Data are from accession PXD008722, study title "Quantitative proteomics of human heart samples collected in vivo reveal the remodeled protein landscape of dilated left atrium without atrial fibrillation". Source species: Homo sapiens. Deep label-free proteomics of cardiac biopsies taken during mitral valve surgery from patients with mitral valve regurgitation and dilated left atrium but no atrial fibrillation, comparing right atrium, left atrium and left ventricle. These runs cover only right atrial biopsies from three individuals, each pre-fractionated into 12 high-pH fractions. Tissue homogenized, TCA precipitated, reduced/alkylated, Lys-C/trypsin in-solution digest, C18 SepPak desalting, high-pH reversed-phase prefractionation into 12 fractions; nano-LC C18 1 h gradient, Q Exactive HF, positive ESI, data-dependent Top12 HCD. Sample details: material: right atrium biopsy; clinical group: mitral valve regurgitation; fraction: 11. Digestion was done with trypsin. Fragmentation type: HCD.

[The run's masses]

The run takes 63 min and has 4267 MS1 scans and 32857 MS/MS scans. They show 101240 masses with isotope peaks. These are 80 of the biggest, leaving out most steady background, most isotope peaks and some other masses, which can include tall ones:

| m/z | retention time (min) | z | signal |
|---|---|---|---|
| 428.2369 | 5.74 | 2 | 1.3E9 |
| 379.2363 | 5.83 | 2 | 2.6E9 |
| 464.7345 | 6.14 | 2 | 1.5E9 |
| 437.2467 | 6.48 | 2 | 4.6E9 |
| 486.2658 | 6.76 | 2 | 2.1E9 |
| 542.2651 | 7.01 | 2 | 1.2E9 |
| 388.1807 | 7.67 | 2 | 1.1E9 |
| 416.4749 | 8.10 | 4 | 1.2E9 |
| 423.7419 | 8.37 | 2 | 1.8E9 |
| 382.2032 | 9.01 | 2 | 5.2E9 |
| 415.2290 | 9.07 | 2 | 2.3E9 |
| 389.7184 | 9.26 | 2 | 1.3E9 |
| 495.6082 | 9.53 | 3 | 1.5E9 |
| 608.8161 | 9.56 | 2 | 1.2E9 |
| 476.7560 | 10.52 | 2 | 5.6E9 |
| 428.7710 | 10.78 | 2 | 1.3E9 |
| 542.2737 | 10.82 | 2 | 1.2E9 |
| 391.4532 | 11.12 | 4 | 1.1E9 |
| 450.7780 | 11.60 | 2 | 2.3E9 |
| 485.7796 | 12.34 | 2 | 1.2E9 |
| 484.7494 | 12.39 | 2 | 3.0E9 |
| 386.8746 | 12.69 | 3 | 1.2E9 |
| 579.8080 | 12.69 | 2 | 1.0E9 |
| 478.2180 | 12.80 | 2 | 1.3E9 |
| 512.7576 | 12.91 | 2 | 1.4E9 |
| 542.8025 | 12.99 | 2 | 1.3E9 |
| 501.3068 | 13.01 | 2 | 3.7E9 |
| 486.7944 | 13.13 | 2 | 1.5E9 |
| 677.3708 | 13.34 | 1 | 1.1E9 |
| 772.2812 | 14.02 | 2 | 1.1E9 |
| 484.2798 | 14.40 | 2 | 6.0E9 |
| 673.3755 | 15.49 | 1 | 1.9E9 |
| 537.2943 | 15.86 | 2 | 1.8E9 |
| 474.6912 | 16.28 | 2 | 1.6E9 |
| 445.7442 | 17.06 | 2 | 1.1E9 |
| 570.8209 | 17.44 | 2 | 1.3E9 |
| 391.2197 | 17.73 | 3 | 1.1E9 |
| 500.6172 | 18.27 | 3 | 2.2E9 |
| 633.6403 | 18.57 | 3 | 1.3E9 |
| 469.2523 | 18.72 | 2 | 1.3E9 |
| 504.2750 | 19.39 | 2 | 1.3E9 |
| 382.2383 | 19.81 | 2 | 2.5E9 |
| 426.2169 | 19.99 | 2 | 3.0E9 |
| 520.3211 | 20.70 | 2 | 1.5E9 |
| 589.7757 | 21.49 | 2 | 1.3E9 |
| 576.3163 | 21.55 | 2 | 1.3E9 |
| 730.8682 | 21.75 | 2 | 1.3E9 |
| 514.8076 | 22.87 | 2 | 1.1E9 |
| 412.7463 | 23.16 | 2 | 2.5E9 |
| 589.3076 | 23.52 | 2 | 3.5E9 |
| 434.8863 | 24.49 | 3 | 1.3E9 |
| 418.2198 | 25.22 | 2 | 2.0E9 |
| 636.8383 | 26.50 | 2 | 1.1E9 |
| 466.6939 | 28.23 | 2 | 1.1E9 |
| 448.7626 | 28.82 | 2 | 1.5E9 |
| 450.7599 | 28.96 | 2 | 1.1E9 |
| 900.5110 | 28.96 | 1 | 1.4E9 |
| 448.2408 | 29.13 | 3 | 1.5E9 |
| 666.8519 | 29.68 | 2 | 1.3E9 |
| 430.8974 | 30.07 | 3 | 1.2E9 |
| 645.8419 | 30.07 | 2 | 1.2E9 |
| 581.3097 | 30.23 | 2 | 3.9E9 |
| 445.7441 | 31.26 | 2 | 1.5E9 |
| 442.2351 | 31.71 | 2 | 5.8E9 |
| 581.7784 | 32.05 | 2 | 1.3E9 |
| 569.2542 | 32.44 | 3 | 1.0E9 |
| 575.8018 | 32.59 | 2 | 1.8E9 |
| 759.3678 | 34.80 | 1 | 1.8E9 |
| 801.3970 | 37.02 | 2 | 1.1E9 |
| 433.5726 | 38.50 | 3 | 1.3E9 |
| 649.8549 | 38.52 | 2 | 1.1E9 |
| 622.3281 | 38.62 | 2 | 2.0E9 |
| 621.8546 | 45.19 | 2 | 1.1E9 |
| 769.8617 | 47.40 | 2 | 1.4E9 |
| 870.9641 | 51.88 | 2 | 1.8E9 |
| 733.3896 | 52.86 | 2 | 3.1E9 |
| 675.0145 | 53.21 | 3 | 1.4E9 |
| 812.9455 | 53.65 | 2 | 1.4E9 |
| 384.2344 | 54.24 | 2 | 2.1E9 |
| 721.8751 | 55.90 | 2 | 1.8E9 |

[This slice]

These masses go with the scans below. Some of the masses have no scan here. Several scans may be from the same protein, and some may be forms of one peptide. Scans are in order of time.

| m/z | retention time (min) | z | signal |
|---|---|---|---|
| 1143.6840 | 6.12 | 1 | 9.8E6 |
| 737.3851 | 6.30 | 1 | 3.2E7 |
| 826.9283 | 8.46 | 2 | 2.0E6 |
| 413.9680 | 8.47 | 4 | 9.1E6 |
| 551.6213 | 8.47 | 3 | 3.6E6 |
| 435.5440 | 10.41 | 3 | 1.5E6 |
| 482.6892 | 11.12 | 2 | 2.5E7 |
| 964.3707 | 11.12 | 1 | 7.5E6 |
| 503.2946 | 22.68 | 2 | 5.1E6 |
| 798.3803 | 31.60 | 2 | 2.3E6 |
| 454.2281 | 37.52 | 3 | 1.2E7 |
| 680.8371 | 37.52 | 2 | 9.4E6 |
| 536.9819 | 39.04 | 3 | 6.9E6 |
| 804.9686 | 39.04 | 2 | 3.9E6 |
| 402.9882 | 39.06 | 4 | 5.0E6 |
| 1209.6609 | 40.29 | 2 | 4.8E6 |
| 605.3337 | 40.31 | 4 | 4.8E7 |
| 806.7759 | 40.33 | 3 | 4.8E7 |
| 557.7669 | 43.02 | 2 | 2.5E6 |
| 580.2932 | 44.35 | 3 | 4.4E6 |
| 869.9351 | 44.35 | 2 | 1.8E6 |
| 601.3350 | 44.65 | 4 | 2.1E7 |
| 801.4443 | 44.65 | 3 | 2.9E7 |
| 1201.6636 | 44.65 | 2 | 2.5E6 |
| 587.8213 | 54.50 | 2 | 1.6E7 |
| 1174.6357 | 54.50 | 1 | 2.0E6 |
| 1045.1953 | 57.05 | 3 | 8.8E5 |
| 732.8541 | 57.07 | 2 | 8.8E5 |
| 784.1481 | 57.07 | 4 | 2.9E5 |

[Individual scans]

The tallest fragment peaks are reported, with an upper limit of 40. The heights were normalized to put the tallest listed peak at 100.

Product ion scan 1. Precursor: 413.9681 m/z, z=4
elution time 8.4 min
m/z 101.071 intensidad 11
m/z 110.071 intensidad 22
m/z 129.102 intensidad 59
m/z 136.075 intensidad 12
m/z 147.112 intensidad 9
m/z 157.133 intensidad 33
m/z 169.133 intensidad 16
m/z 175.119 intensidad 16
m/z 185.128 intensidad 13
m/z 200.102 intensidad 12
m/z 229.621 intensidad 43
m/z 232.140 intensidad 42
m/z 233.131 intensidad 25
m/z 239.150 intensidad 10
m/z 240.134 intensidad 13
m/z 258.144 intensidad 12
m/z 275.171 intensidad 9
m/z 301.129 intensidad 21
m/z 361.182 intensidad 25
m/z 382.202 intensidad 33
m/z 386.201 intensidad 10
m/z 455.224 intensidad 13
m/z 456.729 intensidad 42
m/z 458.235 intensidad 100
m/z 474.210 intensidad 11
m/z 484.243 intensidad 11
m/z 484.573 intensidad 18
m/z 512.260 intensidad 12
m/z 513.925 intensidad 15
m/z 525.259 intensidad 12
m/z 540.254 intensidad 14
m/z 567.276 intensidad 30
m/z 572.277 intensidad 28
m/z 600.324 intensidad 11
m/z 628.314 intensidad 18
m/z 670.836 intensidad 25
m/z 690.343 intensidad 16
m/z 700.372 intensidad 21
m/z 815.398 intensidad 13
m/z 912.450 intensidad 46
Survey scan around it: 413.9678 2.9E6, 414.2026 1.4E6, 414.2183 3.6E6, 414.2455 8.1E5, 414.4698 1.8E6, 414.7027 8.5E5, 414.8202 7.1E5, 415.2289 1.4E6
Ranking: {"LAQKYHPDKNPEGR": "high"}
Source protein: DnaJ homolog subfamily C member 13 (DNAJC13, O75165)
What each peak is: [(175.119, "y1 +R"), (232.140, "y2 +G"), (361.182, "y3 +E"), (458.235, "y4 +P"), (229.621, "y4++"), (572.277, "y5 +N"), (700.372, "y6 +K"), (815.398, "y7 +D"), (912.450, "y8 +P"), (456.729, "y8++"), (525.259, "y9++ +H"), (670.836, "y11++ +KY"), (513.925, "y13+++ +AQ"), (185.128, "b2 +LA"), (157.133, "a2"), (200.102, "internal AQ"), (301.129, "internal YH"), (455.224, "internal PDKN"), (101.071, "immonium Q"), (110.071, "immonium H"), (136.075, "immonium Y")]

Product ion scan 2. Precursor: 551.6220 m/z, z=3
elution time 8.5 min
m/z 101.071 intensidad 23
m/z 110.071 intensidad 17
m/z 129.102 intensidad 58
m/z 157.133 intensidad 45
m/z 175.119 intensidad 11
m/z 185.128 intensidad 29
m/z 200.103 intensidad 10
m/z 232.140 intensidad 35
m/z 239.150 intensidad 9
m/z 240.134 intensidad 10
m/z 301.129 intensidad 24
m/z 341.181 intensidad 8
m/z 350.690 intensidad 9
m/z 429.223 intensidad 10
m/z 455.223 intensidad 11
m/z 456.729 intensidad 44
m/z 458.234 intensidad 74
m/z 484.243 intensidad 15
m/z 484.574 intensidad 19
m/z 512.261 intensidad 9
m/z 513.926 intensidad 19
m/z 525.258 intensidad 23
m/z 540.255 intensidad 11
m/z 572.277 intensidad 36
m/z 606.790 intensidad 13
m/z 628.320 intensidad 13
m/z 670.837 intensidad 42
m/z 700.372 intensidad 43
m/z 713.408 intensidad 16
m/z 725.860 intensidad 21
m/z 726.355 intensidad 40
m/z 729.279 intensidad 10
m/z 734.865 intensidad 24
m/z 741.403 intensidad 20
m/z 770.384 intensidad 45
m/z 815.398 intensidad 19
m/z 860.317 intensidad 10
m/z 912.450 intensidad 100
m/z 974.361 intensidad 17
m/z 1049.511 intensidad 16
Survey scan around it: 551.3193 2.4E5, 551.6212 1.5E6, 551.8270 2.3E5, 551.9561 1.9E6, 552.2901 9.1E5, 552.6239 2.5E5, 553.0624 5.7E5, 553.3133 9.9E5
Same neutral mass as scan 1, at another charge and at about the same time. Shared peaks include scan 1's y5, y6, y7, y8, y8++, y9++, y11++ and y13+++.
Ranking: {"LAQKYHPDKNPEGR": "high"}
Source protein: DnaJ homolog subfamily C member 13 (DNAJC13, O75165)
What each peak is: [(175.119, "y1 +R"), (232.140, "y2 +G"), (458.234, "y4 +PE"), (572.277, "y5 +N"), (700.372, "y6 +K"), (350.690, "y6++"), (815.398, "y7 +D"), (912.450, "y8 +P"), (456.729, "y8++"), (1049.511, "y9 +H"), (525.258, "y9++"), (606.790, "y10++ +Y"), (670.837, "y11++ +K"), (734.865, "y12++ +Q"), (770.384, "y13++ +A"), (513.926, "y13+++"), (185.128, "b2 +LA"), (741.403, "b6"), (725.860, "y12-H2O++"), (726.355, "y12-NH3++"), (157.133, "a2"), (713.408, "a6"), (200.103, "internal AQ"), (301.129, "internal YH"), (341.181, "internal PDK"), (429.223, "internal KYH"), (455.223, "internal PDKN"), (101.071, "immonium Q"), (110.071, "immonium H")]

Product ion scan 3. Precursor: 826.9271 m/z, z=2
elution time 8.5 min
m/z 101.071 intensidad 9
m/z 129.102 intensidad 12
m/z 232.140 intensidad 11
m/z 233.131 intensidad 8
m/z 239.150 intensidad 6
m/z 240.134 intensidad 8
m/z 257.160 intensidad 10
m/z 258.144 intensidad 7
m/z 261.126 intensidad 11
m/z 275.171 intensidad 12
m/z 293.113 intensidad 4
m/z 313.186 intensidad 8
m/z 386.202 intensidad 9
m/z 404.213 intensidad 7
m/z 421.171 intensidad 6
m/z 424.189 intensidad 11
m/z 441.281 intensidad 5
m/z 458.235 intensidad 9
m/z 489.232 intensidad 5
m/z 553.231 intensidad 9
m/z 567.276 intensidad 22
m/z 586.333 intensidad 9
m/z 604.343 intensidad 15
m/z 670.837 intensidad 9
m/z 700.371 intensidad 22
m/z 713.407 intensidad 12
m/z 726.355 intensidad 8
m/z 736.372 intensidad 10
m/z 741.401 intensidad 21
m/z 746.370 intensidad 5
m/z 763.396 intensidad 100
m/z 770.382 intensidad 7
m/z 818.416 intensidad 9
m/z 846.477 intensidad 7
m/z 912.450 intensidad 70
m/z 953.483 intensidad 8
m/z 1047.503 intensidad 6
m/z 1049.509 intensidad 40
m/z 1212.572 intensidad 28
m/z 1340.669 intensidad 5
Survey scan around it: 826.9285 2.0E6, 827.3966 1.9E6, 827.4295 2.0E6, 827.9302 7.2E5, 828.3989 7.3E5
Same neutral mass as scan 1, at another charge and at about the same time. Shared peaks include scan 1's y2, y4, y6, y8 and y11++.
Ranking: {"LAQKYHPDKNPEGR": "high"}
Source protein: DnaJ homolog subfamily C member 13 (DNAJC13, O75165)
What each peak is: [(232.140, "y2 +GR"), (458.235, "y4 +PE"), (700.371, "y6 +KN"), (912.450, "y8 +PD"), (1049.509, "y9 +H"), (1212.572, "y10 +Y"), (1340.669, "y11 +K"), (670.837, "y11++"), (770.382, "y13++ +AQ"), (313.186, "b3 +LAQ"), (441.281, "b4 +K"), (604.343, "b5 +Y"), (741.401, "b6 +H"), (953.483, "b8 +PD"), (726.355, "y12-NH3++"), (586.333, "b5-H2O"), (713.407, "a6"), (818.416, "precursor-NH3++"), (257.160, "internal QK"), (101.071, "immonium Q")]

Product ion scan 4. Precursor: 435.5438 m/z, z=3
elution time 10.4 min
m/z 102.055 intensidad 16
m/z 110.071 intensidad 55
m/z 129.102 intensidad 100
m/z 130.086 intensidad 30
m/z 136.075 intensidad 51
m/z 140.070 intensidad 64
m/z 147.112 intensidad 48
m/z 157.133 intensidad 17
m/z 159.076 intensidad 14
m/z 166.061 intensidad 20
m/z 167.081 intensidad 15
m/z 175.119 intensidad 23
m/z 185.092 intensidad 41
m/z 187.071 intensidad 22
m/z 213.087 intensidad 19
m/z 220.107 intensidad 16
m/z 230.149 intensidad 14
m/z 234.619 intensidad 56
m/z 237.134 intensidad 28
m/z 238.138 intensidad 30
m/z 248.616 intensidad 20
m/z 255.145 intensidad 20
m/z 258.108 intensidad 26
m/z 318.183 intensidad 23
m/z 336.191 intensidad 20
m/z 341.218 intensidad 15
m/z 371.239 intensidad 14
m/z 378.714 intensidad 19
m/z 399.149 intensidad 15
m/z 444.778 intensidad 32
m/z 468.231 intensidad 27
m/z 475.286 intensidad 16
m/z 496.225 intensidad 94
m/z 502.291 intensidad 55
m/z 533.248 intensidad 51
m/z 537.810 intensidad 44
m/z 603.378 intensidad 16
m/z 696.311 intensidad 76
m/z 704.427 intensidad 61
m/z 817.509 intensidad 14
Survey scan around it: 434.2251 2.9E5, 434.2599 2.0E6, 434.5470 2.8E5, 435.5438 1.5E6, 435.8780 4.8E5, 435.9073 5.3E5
Ranking: {"DRSHIYTC[Carbamidomethyl]PR": "fairly high"}
Source protein: Butyrophilin subfamily 2 member A1 (BTN2A1, Q7KYR7) (or a close relative)
What each peak is: [(175.119, "y1 +R"), (533.248, "y4 +TC[Carbamidomethyl]P"), (696.311, "y5 +Y"), (496.225, "b4"), (248.616, "b4++"), (255.145, "y2-NH3"), (468.231, "a4"), (110.071, "immonium H"), (136.075, "immonium Y")]
Probably co-isolated: ETADAITKEAKK, charge 3, m/z 435.57; its peaks: y1 147.112, y4 475.286, y5 603.378, y6 704.427, y7 817.509

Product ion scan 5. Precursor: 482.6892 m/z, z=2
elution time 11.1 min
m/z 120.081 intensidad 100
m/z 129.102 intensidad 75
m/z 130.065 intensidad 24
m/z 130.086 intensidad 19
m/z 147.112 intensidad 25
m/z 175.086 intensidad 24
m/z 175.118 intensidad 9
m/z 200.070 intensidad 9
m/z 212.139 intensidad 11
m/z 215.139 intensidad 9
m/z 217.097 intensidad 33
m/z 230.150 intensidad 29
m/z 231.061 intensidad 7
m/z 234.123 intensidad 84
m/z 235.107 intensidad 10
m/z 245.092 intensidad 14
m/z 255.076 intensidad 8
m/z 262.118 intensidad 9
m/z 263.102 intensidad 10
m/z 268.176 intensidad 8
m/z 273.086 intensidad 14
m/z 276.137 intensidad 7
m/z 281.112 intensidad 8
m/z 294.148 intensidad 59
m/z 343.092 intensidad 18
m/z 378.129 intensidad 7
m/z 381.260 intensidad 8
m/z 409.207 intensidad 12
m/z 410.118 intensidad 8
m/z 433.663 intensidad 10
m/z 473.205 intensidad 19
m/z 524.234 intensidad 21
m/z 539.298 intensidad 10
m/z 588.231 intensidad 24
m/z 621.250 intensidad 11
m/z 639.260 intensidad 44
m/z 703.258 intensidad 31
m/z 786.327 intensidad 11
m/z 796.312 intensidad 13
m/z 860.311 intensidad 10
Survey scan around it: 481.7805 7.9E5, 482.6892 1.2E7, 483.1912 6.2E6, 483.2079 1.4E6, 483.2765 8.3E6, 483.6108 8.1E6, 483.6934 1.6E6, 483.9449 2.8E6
Ranking: {"NFDDYM[Dioxidation]K": "fairly high"}
Source protein: Fatty acid-binding protein, heart (FABP3, P05413) (or a close relative)
What each peak is: [(147.112, "y1 +K"), (473.205, "y3 +YM[Dioxidation]"), (588.231, "y4 +D"), (703.258, "y5 +D"), (262.118, "b2 +NF"), (129.102, "y1-H2O"), (130.086, "y1-NH3"), (245.092, "b2-NH3"), (234.123, "a2"), (378.129, "internal FDD"), (120.081, "immonium F")]

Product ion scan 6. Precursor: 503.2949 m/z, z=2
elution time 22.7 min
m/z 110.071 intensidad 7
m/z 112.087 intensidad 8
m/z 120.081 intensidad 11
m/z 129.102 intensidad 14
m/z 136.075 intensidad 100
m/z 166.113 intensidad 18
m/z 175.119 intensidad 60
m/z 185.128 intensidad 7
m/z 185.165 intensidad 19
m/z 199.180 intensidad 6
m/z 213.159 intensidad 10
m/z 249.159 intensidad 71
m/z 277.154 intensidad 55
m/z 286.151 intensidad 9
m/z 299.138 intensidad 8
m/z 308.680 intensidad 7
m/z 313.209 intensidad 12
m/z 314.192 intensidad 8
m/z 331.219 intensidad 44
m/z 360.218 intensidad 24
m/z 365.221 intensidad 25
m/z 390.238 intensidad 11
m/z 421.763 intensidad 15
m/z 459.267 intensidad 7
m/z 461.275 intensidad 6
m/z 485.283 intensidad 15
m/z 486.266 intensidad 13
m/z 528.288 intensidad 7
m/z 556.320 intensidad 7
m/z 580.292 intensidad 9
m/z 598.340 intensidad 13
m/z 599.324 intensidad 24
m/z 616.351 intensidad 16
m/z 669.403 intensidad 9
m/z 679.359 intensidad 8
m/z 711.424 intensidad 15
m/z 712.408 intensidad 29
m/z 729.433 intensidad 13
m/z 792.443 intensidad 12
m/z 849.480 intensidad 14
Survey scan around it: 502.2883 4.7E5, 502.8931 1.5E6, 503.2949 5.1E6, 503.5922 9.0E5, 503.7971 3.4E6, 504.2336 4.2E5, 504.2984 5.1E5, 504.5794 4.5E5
Ranking: {"YLIAVDRR": "high"}
Source protein: N6-Methyl-AMP deaminase (MAPDA, Q6DHV7)
What each peak is: [(175.119, "y1 +R"), (331.219, "y2 +R"), (616.351, "y5 +AVD"), (308.680, "y5++"), (729.433, "y6 +I"), (365.221, "y6++"), (421.763, "y7++ +L"), (277.154, "b2 +YL"), (390.238, "b3 +I"), (461.275, "b4 +A"), (313.209, "y2-H2O"), (314.192, "y2-NH3"), (528.288, "y4-NH3"), (598.340, "y5-H2O"), (599.324, "y5-NH3"), (711.424, "y6-H2O"), (712.408, "y6-NH3"), (249.159, "a2"), (185.128, "internal IA"), (112.087, "immonium R-NH3"), (136.075, "immonium Y")]

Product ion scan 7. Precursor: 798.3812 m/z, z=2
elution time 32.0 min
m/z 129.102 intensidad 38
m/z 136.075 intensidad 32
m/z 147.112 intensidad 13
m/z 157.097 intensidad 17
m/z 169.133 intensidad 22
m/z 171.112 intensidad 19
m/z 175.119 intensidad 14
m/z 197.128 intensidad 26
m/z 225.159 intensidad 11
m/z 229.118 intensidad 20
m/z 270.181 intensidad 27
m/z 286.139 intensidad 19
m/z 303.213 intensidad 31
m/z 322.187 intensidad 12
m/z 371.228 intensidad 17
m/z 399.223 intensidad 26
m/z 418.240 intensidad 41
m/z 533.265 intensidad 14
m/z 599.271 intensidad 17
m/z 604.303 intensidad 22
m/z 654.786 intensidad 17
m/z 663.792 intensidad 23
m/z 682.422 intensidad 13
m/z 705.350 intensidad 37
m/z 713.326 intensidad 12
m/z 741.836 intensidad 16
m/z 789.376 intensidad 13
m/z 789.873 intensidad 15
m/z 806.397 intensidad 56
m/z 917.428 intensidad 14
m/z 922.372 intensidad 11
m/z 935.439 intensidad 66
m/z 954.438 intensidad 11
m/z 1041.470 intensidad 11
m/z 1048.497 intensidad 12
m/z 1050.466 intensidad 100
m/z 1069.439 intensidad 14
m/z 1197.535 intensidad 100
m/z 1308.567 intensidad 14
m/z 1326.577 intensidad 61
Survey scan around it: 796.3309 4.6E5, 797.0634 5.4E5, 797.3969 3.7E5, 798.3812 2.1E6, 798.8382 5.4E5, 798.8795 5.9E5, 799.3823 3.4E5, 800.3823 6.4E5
Ranking: {"LGVEFDETTADDRK": "high"}
Source protein: Fatty acid-binding protein, heart (FABP3, P05413)
What each peak is: [(147.112, "y1 +K"), (303.213, "y2 +R"), (418.240, "y3 +D"), (533.265, "y4 +D"), (604.303, "y5 +A"), (705.350, "y6 +T"), (806.397, "y7 +T"), (935.439, "y8 +E"), (1050.466, "y9 +D"), (1197.535, "y10 +F"), (599.271, "y10++"), (1326.577, "y11 +E"), (663.792, "y11++"), (713.326, "y12++ +V"), (741.836, "y13++ +G"), (171.112, "b2 +LG"), (270.181, "b3 +V"), (399.223, "b4 +E"), (129.102, "y1-H2O"), (917.428, "y8-H2O"), (1308.567, "y11-H2O"), (654.786, "y11-H2O++"), (371.228, "a4"), (789.376, "precursor-H2O++"), (789.873, "precursor-NH3++"), (157.097, "internal GV"), (229.118, "internal VE"), (286.139, "internal GVE")]

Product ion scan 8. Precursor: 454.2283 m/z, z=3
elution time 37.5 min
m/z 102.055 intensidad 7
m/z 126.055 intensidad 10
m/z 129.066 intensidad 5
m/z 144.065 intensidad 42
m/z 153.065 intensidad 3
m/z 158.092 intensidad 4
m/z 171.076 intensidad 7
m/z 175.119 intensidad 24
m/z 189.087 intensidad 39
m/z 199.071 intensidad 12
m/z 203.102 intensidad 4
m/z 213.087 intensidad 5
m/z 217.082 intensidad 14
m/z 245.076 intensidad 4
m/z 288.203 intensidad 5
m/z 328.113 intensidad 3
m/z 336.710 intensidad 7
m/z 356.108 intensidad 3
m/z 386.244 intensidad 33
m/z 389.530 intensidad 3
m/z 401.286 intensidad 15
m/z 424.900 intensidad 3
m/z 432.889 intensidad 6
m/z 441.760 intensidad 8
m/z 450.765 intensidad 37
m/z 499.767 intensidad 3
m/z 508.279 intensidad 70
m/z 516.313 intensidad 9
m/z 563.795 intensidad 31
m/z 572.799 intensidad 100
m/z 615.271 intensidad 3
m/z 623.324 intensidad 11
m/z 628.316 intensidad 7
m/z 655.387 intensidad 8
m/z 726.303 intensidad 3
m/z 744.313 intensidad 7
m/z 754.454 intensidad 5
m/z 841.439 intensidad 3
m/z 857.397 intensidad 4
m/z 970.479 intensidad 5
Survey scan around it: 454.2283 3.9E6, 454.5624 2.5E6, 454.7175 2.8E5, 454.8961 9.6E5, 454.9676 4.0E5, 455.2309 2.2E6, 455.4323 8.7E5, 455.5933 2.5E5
Ranking: {"DTEDEVRDIIR": "high"}
Source protein: Ryanodine receptor 2 (RYR2, Q92736)
What each peak is: [(175.119, "y1 +R"), (288.203, "y2 +I"), (401.286, "y3 +I"), (516.313, "y4 +D"), (336.710, "y5++ +R"), (386.244, "y6++ +V"), (450.765, "y7++ +E"), (508.279, "y8++ +D"), (572.799, "y9++ +E"), (623.324, "y10++ +T"), (217.082, "b2 +DT"), (158.092, "y1-NH3"), (655.387, "y5-NH3"), (754.454, "y6-NH3"), (441.760, "y7-H2O++"), (499.767, "y8-NH3++"), (563.795, "y9-H2O++"), (199.071, "b2-H2O"), (328.113, "b3-H2O"), (189.087, "a2"), (245.076, "internal ED"), (102.055, "immonium E")]

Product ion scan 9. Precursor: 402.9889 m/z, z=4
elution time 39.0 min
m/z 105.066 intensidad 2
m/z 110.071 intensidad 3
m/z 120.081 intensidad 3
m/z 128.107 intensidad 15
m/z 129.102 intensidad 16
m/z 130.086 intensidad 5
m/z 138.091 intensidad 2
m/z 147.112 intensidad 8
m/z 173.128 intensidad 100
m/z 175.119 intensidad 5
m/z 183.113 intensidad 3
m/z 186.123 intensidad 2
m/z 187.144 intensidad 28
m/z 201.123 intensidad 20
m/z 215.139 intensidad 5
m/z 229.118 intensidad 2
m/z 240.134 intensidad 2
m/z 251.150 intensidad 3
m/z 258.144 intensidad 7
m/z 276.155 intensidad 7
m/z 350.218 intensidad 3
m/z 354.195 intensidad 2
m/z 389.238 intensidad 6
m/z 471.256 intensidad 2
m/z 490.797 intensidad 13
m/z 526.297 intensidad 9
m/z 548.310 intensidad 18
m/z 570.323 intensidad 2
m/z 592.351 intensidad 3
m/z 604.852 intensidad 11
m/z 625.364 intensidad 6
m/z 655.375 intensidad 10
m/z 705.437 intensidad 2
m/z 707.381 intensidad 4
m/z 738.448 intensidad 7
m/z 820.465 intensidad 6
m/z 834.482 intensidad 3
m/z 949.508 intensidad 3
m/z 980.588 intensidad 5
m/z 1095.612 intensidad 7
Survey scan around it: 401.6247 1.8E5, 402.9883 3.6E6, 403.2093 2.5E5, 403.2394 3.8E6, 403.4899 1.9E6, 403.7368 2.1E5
Ranking: {"SIVTLDGGKLVHLQ[Deamidated]K": "high"}
Source protein: Fatty acid-binding protein, heart (FABP3, P05413)
What each peak is: [(147.112, "y1 +K"), (276.155, "y2 +Q[Deamidated]"), (389.238, "y3 +L"), (526.297, "y4 +H"), (625.364, "y5 +V"), (738.448, "y6 +L"), (980.588, "y9 +GGK"), (490.797, "y9++"), (1095.612, "y10 +D"), (548.310, "y10++"), (604.852, "y11++ +L"), (655.375, "y12++ +T"), (201.123, "b2 +SI"), (129.102, "y1-H2O"), (130.086, "y1-NH3"), (258.144, "y2-H2O"), (183.113, "b2-H2O"), (173.128, "a2"), (186.123, "internal GK"), (187.144, "internal TL-CO"), (215.139, "internal TL"), (229.118, "internal LD"), (251.150, "internal HL"), (350.218, "internal LVH"), (110.071, "immonium H")]

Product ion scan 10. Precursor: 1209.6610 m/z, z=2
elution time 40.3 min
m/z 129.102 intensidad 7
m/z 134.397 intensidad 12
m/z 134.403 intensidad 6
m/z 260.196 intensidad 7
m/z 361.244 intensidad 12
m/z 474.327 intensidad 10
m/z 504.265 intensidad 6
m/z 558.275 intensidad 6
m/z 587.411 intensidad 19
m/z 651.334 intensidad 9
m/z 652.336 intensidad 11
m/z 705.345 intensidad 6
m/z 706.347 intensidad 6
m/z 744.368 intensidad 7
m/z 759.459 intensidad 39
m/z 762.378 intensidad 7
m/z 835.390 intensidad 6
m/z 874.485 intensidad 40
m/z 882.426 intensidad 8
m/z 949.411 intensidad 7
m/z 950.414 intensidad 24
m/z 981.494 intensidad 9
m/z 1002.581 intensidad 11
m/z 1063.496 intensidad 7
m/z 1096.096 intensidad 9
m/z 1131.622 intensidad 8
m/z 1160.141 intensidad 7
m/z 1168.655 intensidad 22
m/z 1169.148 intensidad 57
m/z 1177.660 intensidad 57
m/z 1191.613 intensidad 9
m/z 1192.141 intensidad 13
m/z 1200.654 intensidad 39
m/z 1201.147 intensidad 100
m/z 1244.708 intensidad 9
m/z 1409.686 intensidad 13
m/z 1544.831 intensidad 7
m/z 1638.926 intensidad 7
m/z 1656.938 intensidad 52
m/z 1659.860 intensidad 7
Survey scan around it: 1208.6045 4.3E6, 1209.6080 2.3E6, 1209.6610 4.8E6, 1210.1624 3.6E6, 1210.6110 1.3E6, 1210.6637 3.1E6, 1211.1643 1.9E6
Ranking: {"QVASM[Oxidation]TKPTTIIEKN[Deamidated]GDILTLK": "high"}
Source protein: Fatty acid-binding protein, heart (FABP3, P05413)
What each peak is: [(260.196, "y2 +LK"), (361.244, "y3 +T"), (474.327, "y4 +L"), (587.411, "y5 +I"), (759.459, "y7 +GD"), (874.485, "y8 +N[Deamidated]"), (1002.581, "y9 +K"), (1131.622, "y10 +E"), (1244.708, "y11 +I"), (1656.938, "y15"), (1096.096, "y20++"), (762.378, "b7"), (1544.831, "b14"), (1659.860, "b15 +N[Deamidated]"), (129.102, "y1-H2O"), (1638.926, "y15-H2O"), (744.368, "b7-H2O"), (1177.660, "precursor-CH4SO++"), (1200.654, "precursor-H2O++"), (1201.147, "precursor-NH3++")]

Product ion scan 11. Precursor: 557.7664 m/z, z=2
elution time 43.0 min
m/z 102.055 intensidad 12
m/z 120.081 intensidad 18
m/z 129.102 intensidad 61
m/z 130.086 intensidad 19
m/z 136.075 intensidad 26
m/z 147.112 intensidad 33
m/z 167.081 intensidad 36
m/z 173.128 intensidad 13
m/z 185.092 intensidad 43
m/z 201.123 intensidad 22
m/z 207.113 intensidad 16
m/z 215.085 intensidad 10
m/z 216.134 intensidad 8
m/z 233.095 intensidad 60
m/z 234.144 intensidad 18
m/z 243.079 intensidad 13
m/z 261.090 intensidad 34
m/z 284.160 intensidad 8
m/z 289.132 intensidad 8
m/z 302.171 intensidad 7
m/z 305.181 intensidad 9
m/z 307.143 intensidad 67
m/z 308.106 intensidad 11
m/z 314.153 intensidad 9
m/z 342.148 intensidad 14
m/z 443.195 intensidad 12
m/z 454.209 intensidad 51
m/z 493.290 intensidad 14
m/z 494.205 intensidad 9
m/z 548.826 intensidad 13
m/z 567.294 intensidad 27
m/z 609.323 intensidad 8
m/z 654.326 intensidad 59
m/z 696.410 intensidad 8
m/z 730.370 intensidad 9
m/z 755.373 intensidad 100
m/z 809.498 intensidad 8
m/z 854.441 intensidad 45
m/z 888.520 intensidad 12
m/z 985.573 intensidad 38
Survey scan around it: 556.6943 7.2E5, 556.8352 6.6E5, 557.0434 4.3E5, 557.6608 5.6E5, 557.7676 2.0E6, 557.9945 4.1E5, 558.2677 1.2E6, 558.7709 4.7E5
Ranking: {"EMVTSLFC[Carbamidomethyl]K": "high"}
Source protein: Ryanodine receptor 2 (RYR2, Q92736)
What each peak is: [(147.112, "y1 +K"), (307.143, "y2 +C[Carbamidomethyl]"), (454.209, "y3 +F"), (567.294, "y4 +L"), (654.326, "y5 +S"), (755.373, "y6 +T"), (854.441, "y7 +V"), (261.090, "b2 +EM"), (129.102, "y1-H2O"), (130.086, "y1-NH3"), (289.132, "y2-H2O"), (243.079, "b2-H2O"), (342.148, "b3-H2O"), (443.195, "b4-H2O"), (102.055, "a1"), (233.095, "a2"), (173.128, "internal VT-CO"), (201.123, "internal VT"), (284.160, "internal TSL-H2O"), (302.171, "internal TSL"), (308.106, "internal FC[Carbamidomethyl]"), (120.081, "immonium F")]

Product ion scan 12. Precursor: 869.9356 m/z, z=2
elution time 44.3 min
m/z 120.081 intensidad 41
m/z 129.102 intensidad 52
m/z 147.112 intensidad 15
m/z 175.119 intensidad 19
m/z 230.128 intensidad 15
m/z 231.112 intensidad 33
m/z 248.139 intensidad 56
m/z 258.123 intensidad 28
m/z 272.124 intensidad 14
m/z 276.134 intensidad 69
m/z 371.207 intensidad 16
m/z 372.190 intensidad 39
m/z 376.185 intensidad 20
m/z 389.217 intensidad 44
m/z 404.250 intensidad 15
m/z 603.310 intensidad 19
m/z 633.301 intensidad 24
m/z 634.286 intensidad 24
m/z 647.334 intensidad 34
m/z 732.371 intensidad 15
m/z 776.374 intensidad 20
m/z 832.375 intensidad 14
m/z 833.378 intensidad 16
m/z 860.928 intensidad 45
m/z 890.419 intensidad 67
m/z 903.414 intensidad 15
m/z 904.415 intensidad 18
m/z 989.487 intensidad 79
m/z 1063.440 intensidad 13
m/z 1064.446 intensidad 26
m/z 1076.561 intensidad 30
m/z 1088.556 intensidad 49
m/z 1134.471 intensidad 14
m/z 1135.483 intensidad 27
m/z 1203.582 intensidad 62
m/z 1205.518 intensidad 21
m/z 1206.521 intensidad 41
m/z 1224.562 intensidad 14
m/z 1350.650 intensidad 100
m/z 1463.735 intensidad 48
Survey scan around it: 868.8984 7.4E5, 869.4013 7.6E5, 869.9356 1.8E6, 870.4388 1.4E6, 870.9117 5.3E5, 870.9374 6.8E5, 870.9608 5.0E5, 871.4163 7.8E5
Ranking: {"QFIFDVVNEGGEKEK": "high"}
Source protein: Ryanodine receptor 2 (RYR2, Q92736)
What each peak is: [(147.112, "y1 +K"), (404.250, "y3 +KE"), (647.334, "y6 +GGE"), (776.374, "y7 +E"), (890.419, "y8 +N"), (989.487, "y9 +V"), (1088.556, "y10 +V"), (1203.582, "y11 +D"), (1350.650, "y12 +F"), (276.134, "b2 +QF"), (389.217, "b3 +I"), (129.102, "y1-H2O"), (258.123, "b2-H2O"), (371.207, "b3-H2O"), (372.190, "b3-NH3"), (633.301, "b5-H2O"), (634.286, "b5-NH3"), (248.139, "a2"), (860.928, "precursor-H2O++"), (376.185, "internal IFD"), (120.081, "immonium F")]

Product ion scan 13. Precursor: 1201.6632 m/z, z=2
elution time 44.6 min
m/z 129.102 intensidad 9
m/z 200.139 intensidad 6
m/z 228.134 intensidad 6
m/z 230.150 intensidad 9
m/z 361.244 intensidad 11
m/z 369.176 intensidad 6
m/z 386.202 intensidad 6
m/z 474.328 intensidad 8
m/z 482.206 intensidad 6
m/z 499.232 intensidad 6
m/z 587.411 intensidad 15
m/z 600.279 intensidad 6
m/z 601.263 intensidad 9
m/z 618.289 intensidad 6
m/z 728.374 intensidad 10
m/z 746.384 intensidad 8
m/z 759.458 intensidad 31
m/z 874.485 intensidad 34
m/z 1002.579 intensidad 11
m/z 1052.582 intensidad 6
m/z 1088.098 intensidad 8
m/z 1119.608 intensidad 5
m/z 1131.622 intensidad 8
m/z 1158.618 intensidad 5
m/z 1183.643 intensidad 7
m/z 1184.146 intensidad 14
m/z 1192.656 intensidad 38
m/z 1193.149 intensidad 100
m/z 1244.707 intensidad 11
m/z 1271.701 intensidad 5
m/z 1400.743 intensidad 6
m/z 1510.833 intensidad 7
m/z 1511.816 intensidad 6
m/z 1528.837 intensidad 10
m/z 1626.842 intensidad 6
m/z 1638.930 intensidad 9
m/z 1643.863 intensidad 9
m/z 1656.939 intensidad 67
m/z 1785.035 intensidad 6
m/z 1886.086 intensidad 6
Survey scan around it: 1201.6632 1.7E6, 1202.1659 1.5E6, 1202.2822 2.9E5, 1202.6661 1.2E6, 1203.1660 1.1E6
Against scan 10, this peptide measures about 16.00 Da lighter. The peaks in common include that scan's y4, y5, y7, y8, y9, y10, y11 and y15. Moved by the same mass, divided by the ion's charge: scan 10's b7 to 746.384, b14 to 1528.837, b15 to 1643.863, y20++ to 1088.098.
Ranking: {"QVASMTKPTTIIEKN[Deamidated]GDILTLK": "high"}
Source protein: Fatty acid-binding protein, heart (FABP3, P05413)
What each peak is: [(361.244, "y3 +TLK"), (474.328, "y4 +L"), (587.411, "y5 +I"), (759.458, "y7 +GD"), (874.485, "y8 +N[Deamidated]"), (1002.579, "y9 +K"), (1131.622, "y10 +E"), (1244.707, "y11 +I"), (1656.939, "y15"), (1785.035, "y16 +K"), (1886.086, "y17 +T"), (1052.582, "y19++ +SM"), (1088.098, "y20++ +A"), (228.134, "b2 +QV"), (386.202, "b4 +AS"), (618.289, "b6 +MT"), (746.384, "b7 +K"), (1158.618, "b11"), (1271.701, "b12 +I"), (1400.743, "b13 +E"), (1528.837, "b14 +K"), (1643.863, "b15 +N[Deamidated]"), (129.102, "y1-H2O"), (1638.930, "y15-H2O"), (369.176, "b4-NH3"), (499.232, "b5-H2O"), (600.279, "b6-H2O"), (601.263, "b6-NH3"), (728.374, "b7-H2O"), (1510.833, "b14-H2O"), (1511.816, "b14-NH3"), (1626.842, "b15-NH3"), (1119.608, "b21-H2O++"), (200.139, "a2"), (1192.656, "precursor-H2O++"), (1193.149, "precursor-NH3++"), (230.150, "internal TK")]

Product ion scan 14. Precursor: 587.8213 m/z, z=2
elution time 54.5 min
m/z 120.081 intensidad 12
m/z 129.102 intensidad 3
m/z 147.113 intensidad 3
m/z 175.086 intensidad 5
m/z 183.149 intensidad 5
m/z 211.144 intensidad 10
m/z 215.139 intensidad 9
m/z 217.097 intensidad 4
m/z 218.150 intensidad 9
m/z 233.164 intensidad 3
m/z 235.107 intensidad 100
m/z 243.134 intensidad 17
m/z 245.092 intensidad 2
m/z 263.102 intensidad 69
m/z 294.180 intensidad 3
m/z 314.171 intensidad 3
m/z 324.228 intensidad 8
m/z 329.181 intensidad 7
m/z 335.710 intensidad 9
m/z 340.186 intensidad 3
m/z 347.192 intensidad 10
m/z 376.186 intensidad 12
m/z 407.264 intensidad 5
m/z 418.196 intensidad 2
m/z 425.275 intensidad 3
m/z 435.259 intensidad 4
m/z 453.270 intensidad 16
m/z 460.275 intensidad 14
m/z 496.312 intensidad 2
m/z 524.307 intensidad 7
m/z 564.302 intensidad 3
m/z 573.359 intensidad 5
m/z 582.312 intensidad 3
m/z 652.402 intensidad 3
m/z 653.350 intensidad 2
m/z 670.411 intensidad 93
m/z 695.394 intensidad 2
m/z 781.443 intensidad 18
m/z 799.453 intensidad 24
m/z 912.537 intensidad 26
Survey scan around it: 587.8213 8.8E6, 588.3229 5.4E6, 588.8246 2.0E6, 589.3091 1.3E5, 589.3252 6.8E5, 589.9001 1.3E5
Ranking: {"DFLEPLLEAK": "high"}
Source protein: N6-Methyl-AMP deaminase (MAPDA, Q6DHV7)
What each peak is: [(147.113, "y1 +K"), (218.150, "y2 +A"), (347.192, "y3 +E"), (460.275, "y4 +L"), (573.359, "y5 +L"), (670.411, "y6 +P"), (335.710, "y6++"), (799.453, "y7 +E"), (912.537, "y8 +L"), (263.102, "b2 +DF"), (376.186, "b3 +L"), (129.102, "y1-H2O"), (329.181, "y3-H2O"), (652.402, "y6-H2O"), (781.443, "y7-H2O"), (245.092, "b2-H2O"), (235.107, "a2"), (183.149, "internal PL-CO"), (211.144, "internal PL"), (215.139, "internal LE-CO"), (243.134, "internal LE"), (314.171, "internal LEA"), (324.228, "internal PLL"), (340.186, "internal LEP"), (453.270, "internal LEPL"), (524.307, "internal PLLEA"), (120.081, "immonium F")]

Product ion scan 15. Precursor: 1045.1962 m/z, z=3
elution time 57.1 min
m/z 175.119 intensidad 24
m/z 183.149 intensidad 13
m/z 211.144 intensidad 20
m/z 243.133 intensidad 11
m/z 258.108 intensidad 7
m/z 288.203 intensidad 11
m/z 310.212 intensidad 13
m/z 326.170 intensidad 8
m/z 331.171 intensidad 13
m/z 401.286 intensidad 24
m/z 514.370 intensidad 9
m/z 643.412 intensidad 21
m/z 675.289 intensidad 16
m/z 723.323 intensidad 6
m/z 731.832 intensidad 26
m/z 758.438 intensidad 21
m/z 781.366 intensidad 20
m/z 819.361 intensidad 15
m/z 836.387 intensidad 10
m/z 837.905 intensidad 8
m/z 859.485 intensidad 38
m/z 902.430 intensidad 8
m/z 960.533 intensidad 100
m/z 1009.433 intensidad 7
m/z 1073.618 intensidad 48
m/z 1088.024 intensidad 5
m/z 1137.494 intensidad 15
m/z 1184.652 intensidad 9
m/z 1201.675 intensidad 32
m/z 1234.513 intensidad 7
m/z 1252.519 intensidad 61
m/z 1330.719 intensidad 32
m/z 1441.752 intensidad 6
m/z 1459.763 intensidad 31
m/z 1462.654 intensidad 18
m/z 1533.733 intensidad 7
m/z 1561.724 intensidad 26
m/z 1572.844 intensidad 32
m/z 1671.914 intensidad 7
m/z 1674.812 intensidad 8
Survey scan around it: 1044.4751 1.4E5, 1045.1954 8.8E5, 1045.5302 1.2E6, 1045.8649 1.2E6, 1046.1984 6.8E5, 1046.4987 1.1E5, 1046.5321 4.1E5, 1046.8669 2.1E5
Ranking: {"SSRPEFDW[Trp->Kynurenin]QDPLVLEEQLTTDEILIR": "fairly high"}
Source protein: Glutaryl-CoA dehydrogenase, mitochondrial (GCDH, Q92947)
What each peak is: [(175.119, "y1 +R"), (288.203, "y2 +I"), (401.286, "y3 +L"), (514.370, "y4 +I"), (643.412, "y5 +E"), (758.438, "y6 +D"), (859.485, "y7 +T"), (960.533, "y8 +T"), (1073.618, "y9 +L"), (1201.675, "y10 +Q"), (1330.719, "y11 +E"), (1459.763, "y12 +E"), (1572.844, "y13 +L"), (1671.914, "y14 +V"), (331.171, "b3 +SSR"), (819.361, "b7"), (1009.433, "b8 +W[Trp->Kynurenin]"), (1137.494, "b9 +Q"), (1252.519, "b10 +D"), (675.289, "b11++ +P"), (1462.654, "b12 +L"), (731.832, "b12++"), (1561.724, "b13 +V"), (781.366, "b13++"), (1674.812, "b14 +L"), (837.905, "b14++"), (902.430, "b15++ +E"), (1184.652, "y10-NH3"), (1441.752, "y12-H2O"), (1234.513, "b10-H2O"), (723.323, "b12-NH3++"), (1533.733, "a13"), (183.149, "internal PL-CO"), (211.144, "internal PL"), (243.133, "internal LE"), (258.108, "internal EQ"), (310.212, "internal PLV"), (326.170, "internal DPL")]

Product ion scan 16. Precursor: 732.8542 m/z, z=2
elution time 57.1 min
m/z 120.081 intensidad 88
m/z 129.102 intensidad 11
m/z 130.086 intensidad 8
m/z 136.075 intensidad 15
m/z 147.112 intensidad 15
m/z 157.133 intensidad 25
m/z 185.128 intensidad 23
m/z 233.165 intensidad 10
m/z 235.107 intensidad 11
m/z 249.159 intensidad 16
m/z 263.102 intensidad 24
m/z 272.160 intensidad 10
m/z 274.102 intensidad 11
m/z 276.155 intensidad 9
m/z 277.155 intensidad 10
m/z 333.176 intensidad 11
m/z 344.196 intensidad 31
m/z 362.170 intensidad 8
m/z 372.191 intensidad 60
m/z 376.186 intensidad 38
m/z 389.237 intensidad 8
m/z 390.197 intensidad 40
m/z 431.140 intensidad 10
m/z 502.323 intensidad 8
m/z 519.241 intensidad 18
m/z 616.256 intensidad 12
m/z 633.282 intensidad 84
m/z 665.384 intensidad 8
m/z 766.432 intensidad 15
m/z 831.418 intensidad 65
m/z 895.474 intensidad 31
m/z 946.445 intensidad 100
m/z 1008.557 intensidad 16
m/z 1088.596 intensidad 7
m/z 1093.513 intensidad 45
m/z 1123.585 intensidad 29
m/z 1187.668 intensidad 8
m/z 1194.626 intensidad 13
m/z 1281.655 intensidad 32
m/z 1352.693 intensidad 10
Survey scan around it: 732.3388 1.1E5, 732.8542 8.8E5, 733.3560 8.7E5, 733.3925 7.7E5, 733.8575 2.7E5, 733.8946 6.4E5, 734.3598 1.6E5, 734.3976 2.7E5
Ranking: {"[Gln->pyro-Glu]-QFIFDVVNEGGEK": "high"}
Source protein: Ryanodine receptor 2 (RYR2, Q92736)
What each peak is: [(147.112, "y1 +K"), (276.155, "y2 +E"), (333.176, "y3 +G"), (390.197, "y4 +G"), (519.241, "y5 +E"), (633.282, "y6 +N"), (831.418, "y8 +VV"), (946.445, "y9 +D"), (1093.513, "y10 +F"), (372.191, "b3 +[Gln->pyro-Glu]-QFI"), (129.102, "y1-H2O"), (130.086, "y1-NH3"), (616.256, "y6-NH3"), (344.196, "a3"), (235.107, "internal FD-CO"), (263.102, "internal FD"), (362.170, "internal FDV"), (376.186, "internal IFD"), (120.081, "immonium F")]
Probably co-isolated: LASADIETYLLEK, charge 2, m/z 733.39; its peaks: b2 185.128, b3 272.160, y3 389.237, y4 502.323, y5 665.384, y6 766.432, y7 895.474, y8 1008.557, y9 1123.585, y10 1194.626, y11 1281.655, y12 1352.693

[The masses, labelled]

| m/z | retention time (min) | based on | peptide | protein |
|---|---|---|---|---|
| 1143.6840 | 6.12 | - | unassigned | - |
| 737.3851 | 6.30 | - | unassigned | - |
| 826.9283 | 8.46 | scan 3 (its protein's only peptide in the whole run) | LAQKYHPDKNPEGR | DNAJC13 (rests on one peptide) |
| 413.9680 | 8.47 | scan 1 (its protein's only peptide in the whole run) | LAQKYHPDKNPEGR | DNAJC13 (rests on one peptide) |
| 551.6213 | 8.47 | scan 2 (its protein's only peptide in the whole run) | LAQKYHPDKNPEGR | DNAJC13 (rests on one peptide) |
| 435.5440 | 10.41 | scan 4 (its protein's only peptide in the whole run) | DRSHIYTC[Carbamidomethyl]PR | BTN2A1 (or a close relative) (rests on one peptide) |
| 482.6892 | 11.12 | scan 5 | NFDDYM[Dioxidation]K | FABP3 (or a close relative) |
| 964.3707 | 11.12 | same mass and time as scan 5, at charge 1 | NFDDYM[Dioxidation]K | FABP3 (or a close relative) |
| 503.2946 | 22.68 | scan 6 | YLIAVDRR | MAPDA |
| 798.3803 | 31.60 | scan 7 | LGVEFDETTADDRK | FABP3 |
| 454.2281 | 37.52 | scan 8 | DTEDEVRDIIR | RYR2 |
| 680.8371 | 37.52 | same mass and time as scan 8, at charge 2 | DTEDEVRDIIR | RYR2 |
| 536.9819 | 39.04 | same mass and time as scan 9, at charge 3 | SIVTLDGGKLVHLQ[Deamidated]K | FABP3 |
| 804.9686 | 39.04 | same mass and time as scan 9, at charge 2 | SIVTLDGGKLVHLQ[Deamidated]K | FABP3 |
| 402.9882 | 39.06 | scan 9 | SIVTLDGGKLVHLQ[Deamidated]K | FABP3 |
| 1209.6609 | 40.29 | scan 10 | QVASM[Oxidation]TKPTTIIEKN[Deamidated]GDILTLK | FABP3 |
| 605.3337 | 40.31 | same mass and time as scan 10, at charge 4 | QVASM[Oxidation]TKPTTIIEKN[Deamidated]GDILTLK | FABP3 |
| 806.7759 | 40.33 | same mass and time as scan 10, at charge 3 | QVASM[Oxidation]TKPTTIIEKN[Deamidated]GDILTLK | FABP3 |
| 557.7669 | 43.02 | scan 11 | EMVTSLFC[Carbamidomethyl]K | RYR2 |
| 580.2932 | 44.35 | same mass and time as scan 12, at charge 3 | QFIFDVVNEGGEKEK | RYR2 |
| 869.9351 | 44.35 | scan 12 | QFIFDVVNEGGEKEK | RYR2 |
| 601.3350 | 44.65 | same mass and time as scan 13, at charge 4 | QVASMTKPTTIIEKN[Deamidated]GDILTLK | FABP3 |
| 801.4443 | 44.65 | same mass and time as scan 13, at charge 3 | QVASMTKPTTIIEKN[Deamidated]GDILTLK | FABP3 |
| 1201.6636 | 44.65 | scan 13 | QVASMTKPTTIIEKN[Deamidated]GDILTLK | FABP3 |
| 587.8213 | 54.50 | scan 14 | DFLEPLLEAK | MAPDA |
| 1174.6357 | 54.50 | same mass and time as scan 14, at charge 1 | DFLEPLLEAK | MAPDA |
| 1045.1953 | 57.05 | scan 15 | SSRPEFDW[Trp->Kynurenin]QDPLVLEEQLTTDEILIR | GCDH |
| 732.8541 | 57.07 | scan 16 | [Gln->pyro-Glu]-QFIFDVVNEGGEK | RYR2 |
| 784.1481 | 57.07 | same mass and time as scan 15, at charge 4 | SSRPEFDW[Trp->Kynurenin]QDPLVLEEQLTTDEILIR | GCDH |

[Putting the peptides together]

- Scans 5, 7, 9, 10 and 13: 4 peptides of Fatty acid-binding protein, heart (FABP3, P05413). These scans cover residues 16-22, 32-53, 67-80 and 83-97 of its 133 residues. 1 of the peptides could also come from a close relative.
- Scans 6 and 14: 2 peptides of N6-Methyl-AMP deaminase (MAPDA, Q6DHV7). These scans cover residues 143-150 and 190-199 of its 355 residues.
- Scans 8, 11, 12 and 16: 4 peptides of Ryanodine receptor 2 (RYR2, Q92736). These scans cover residues 3002-3010, 3500-3510 and 4171-4185 of its 4967 residues.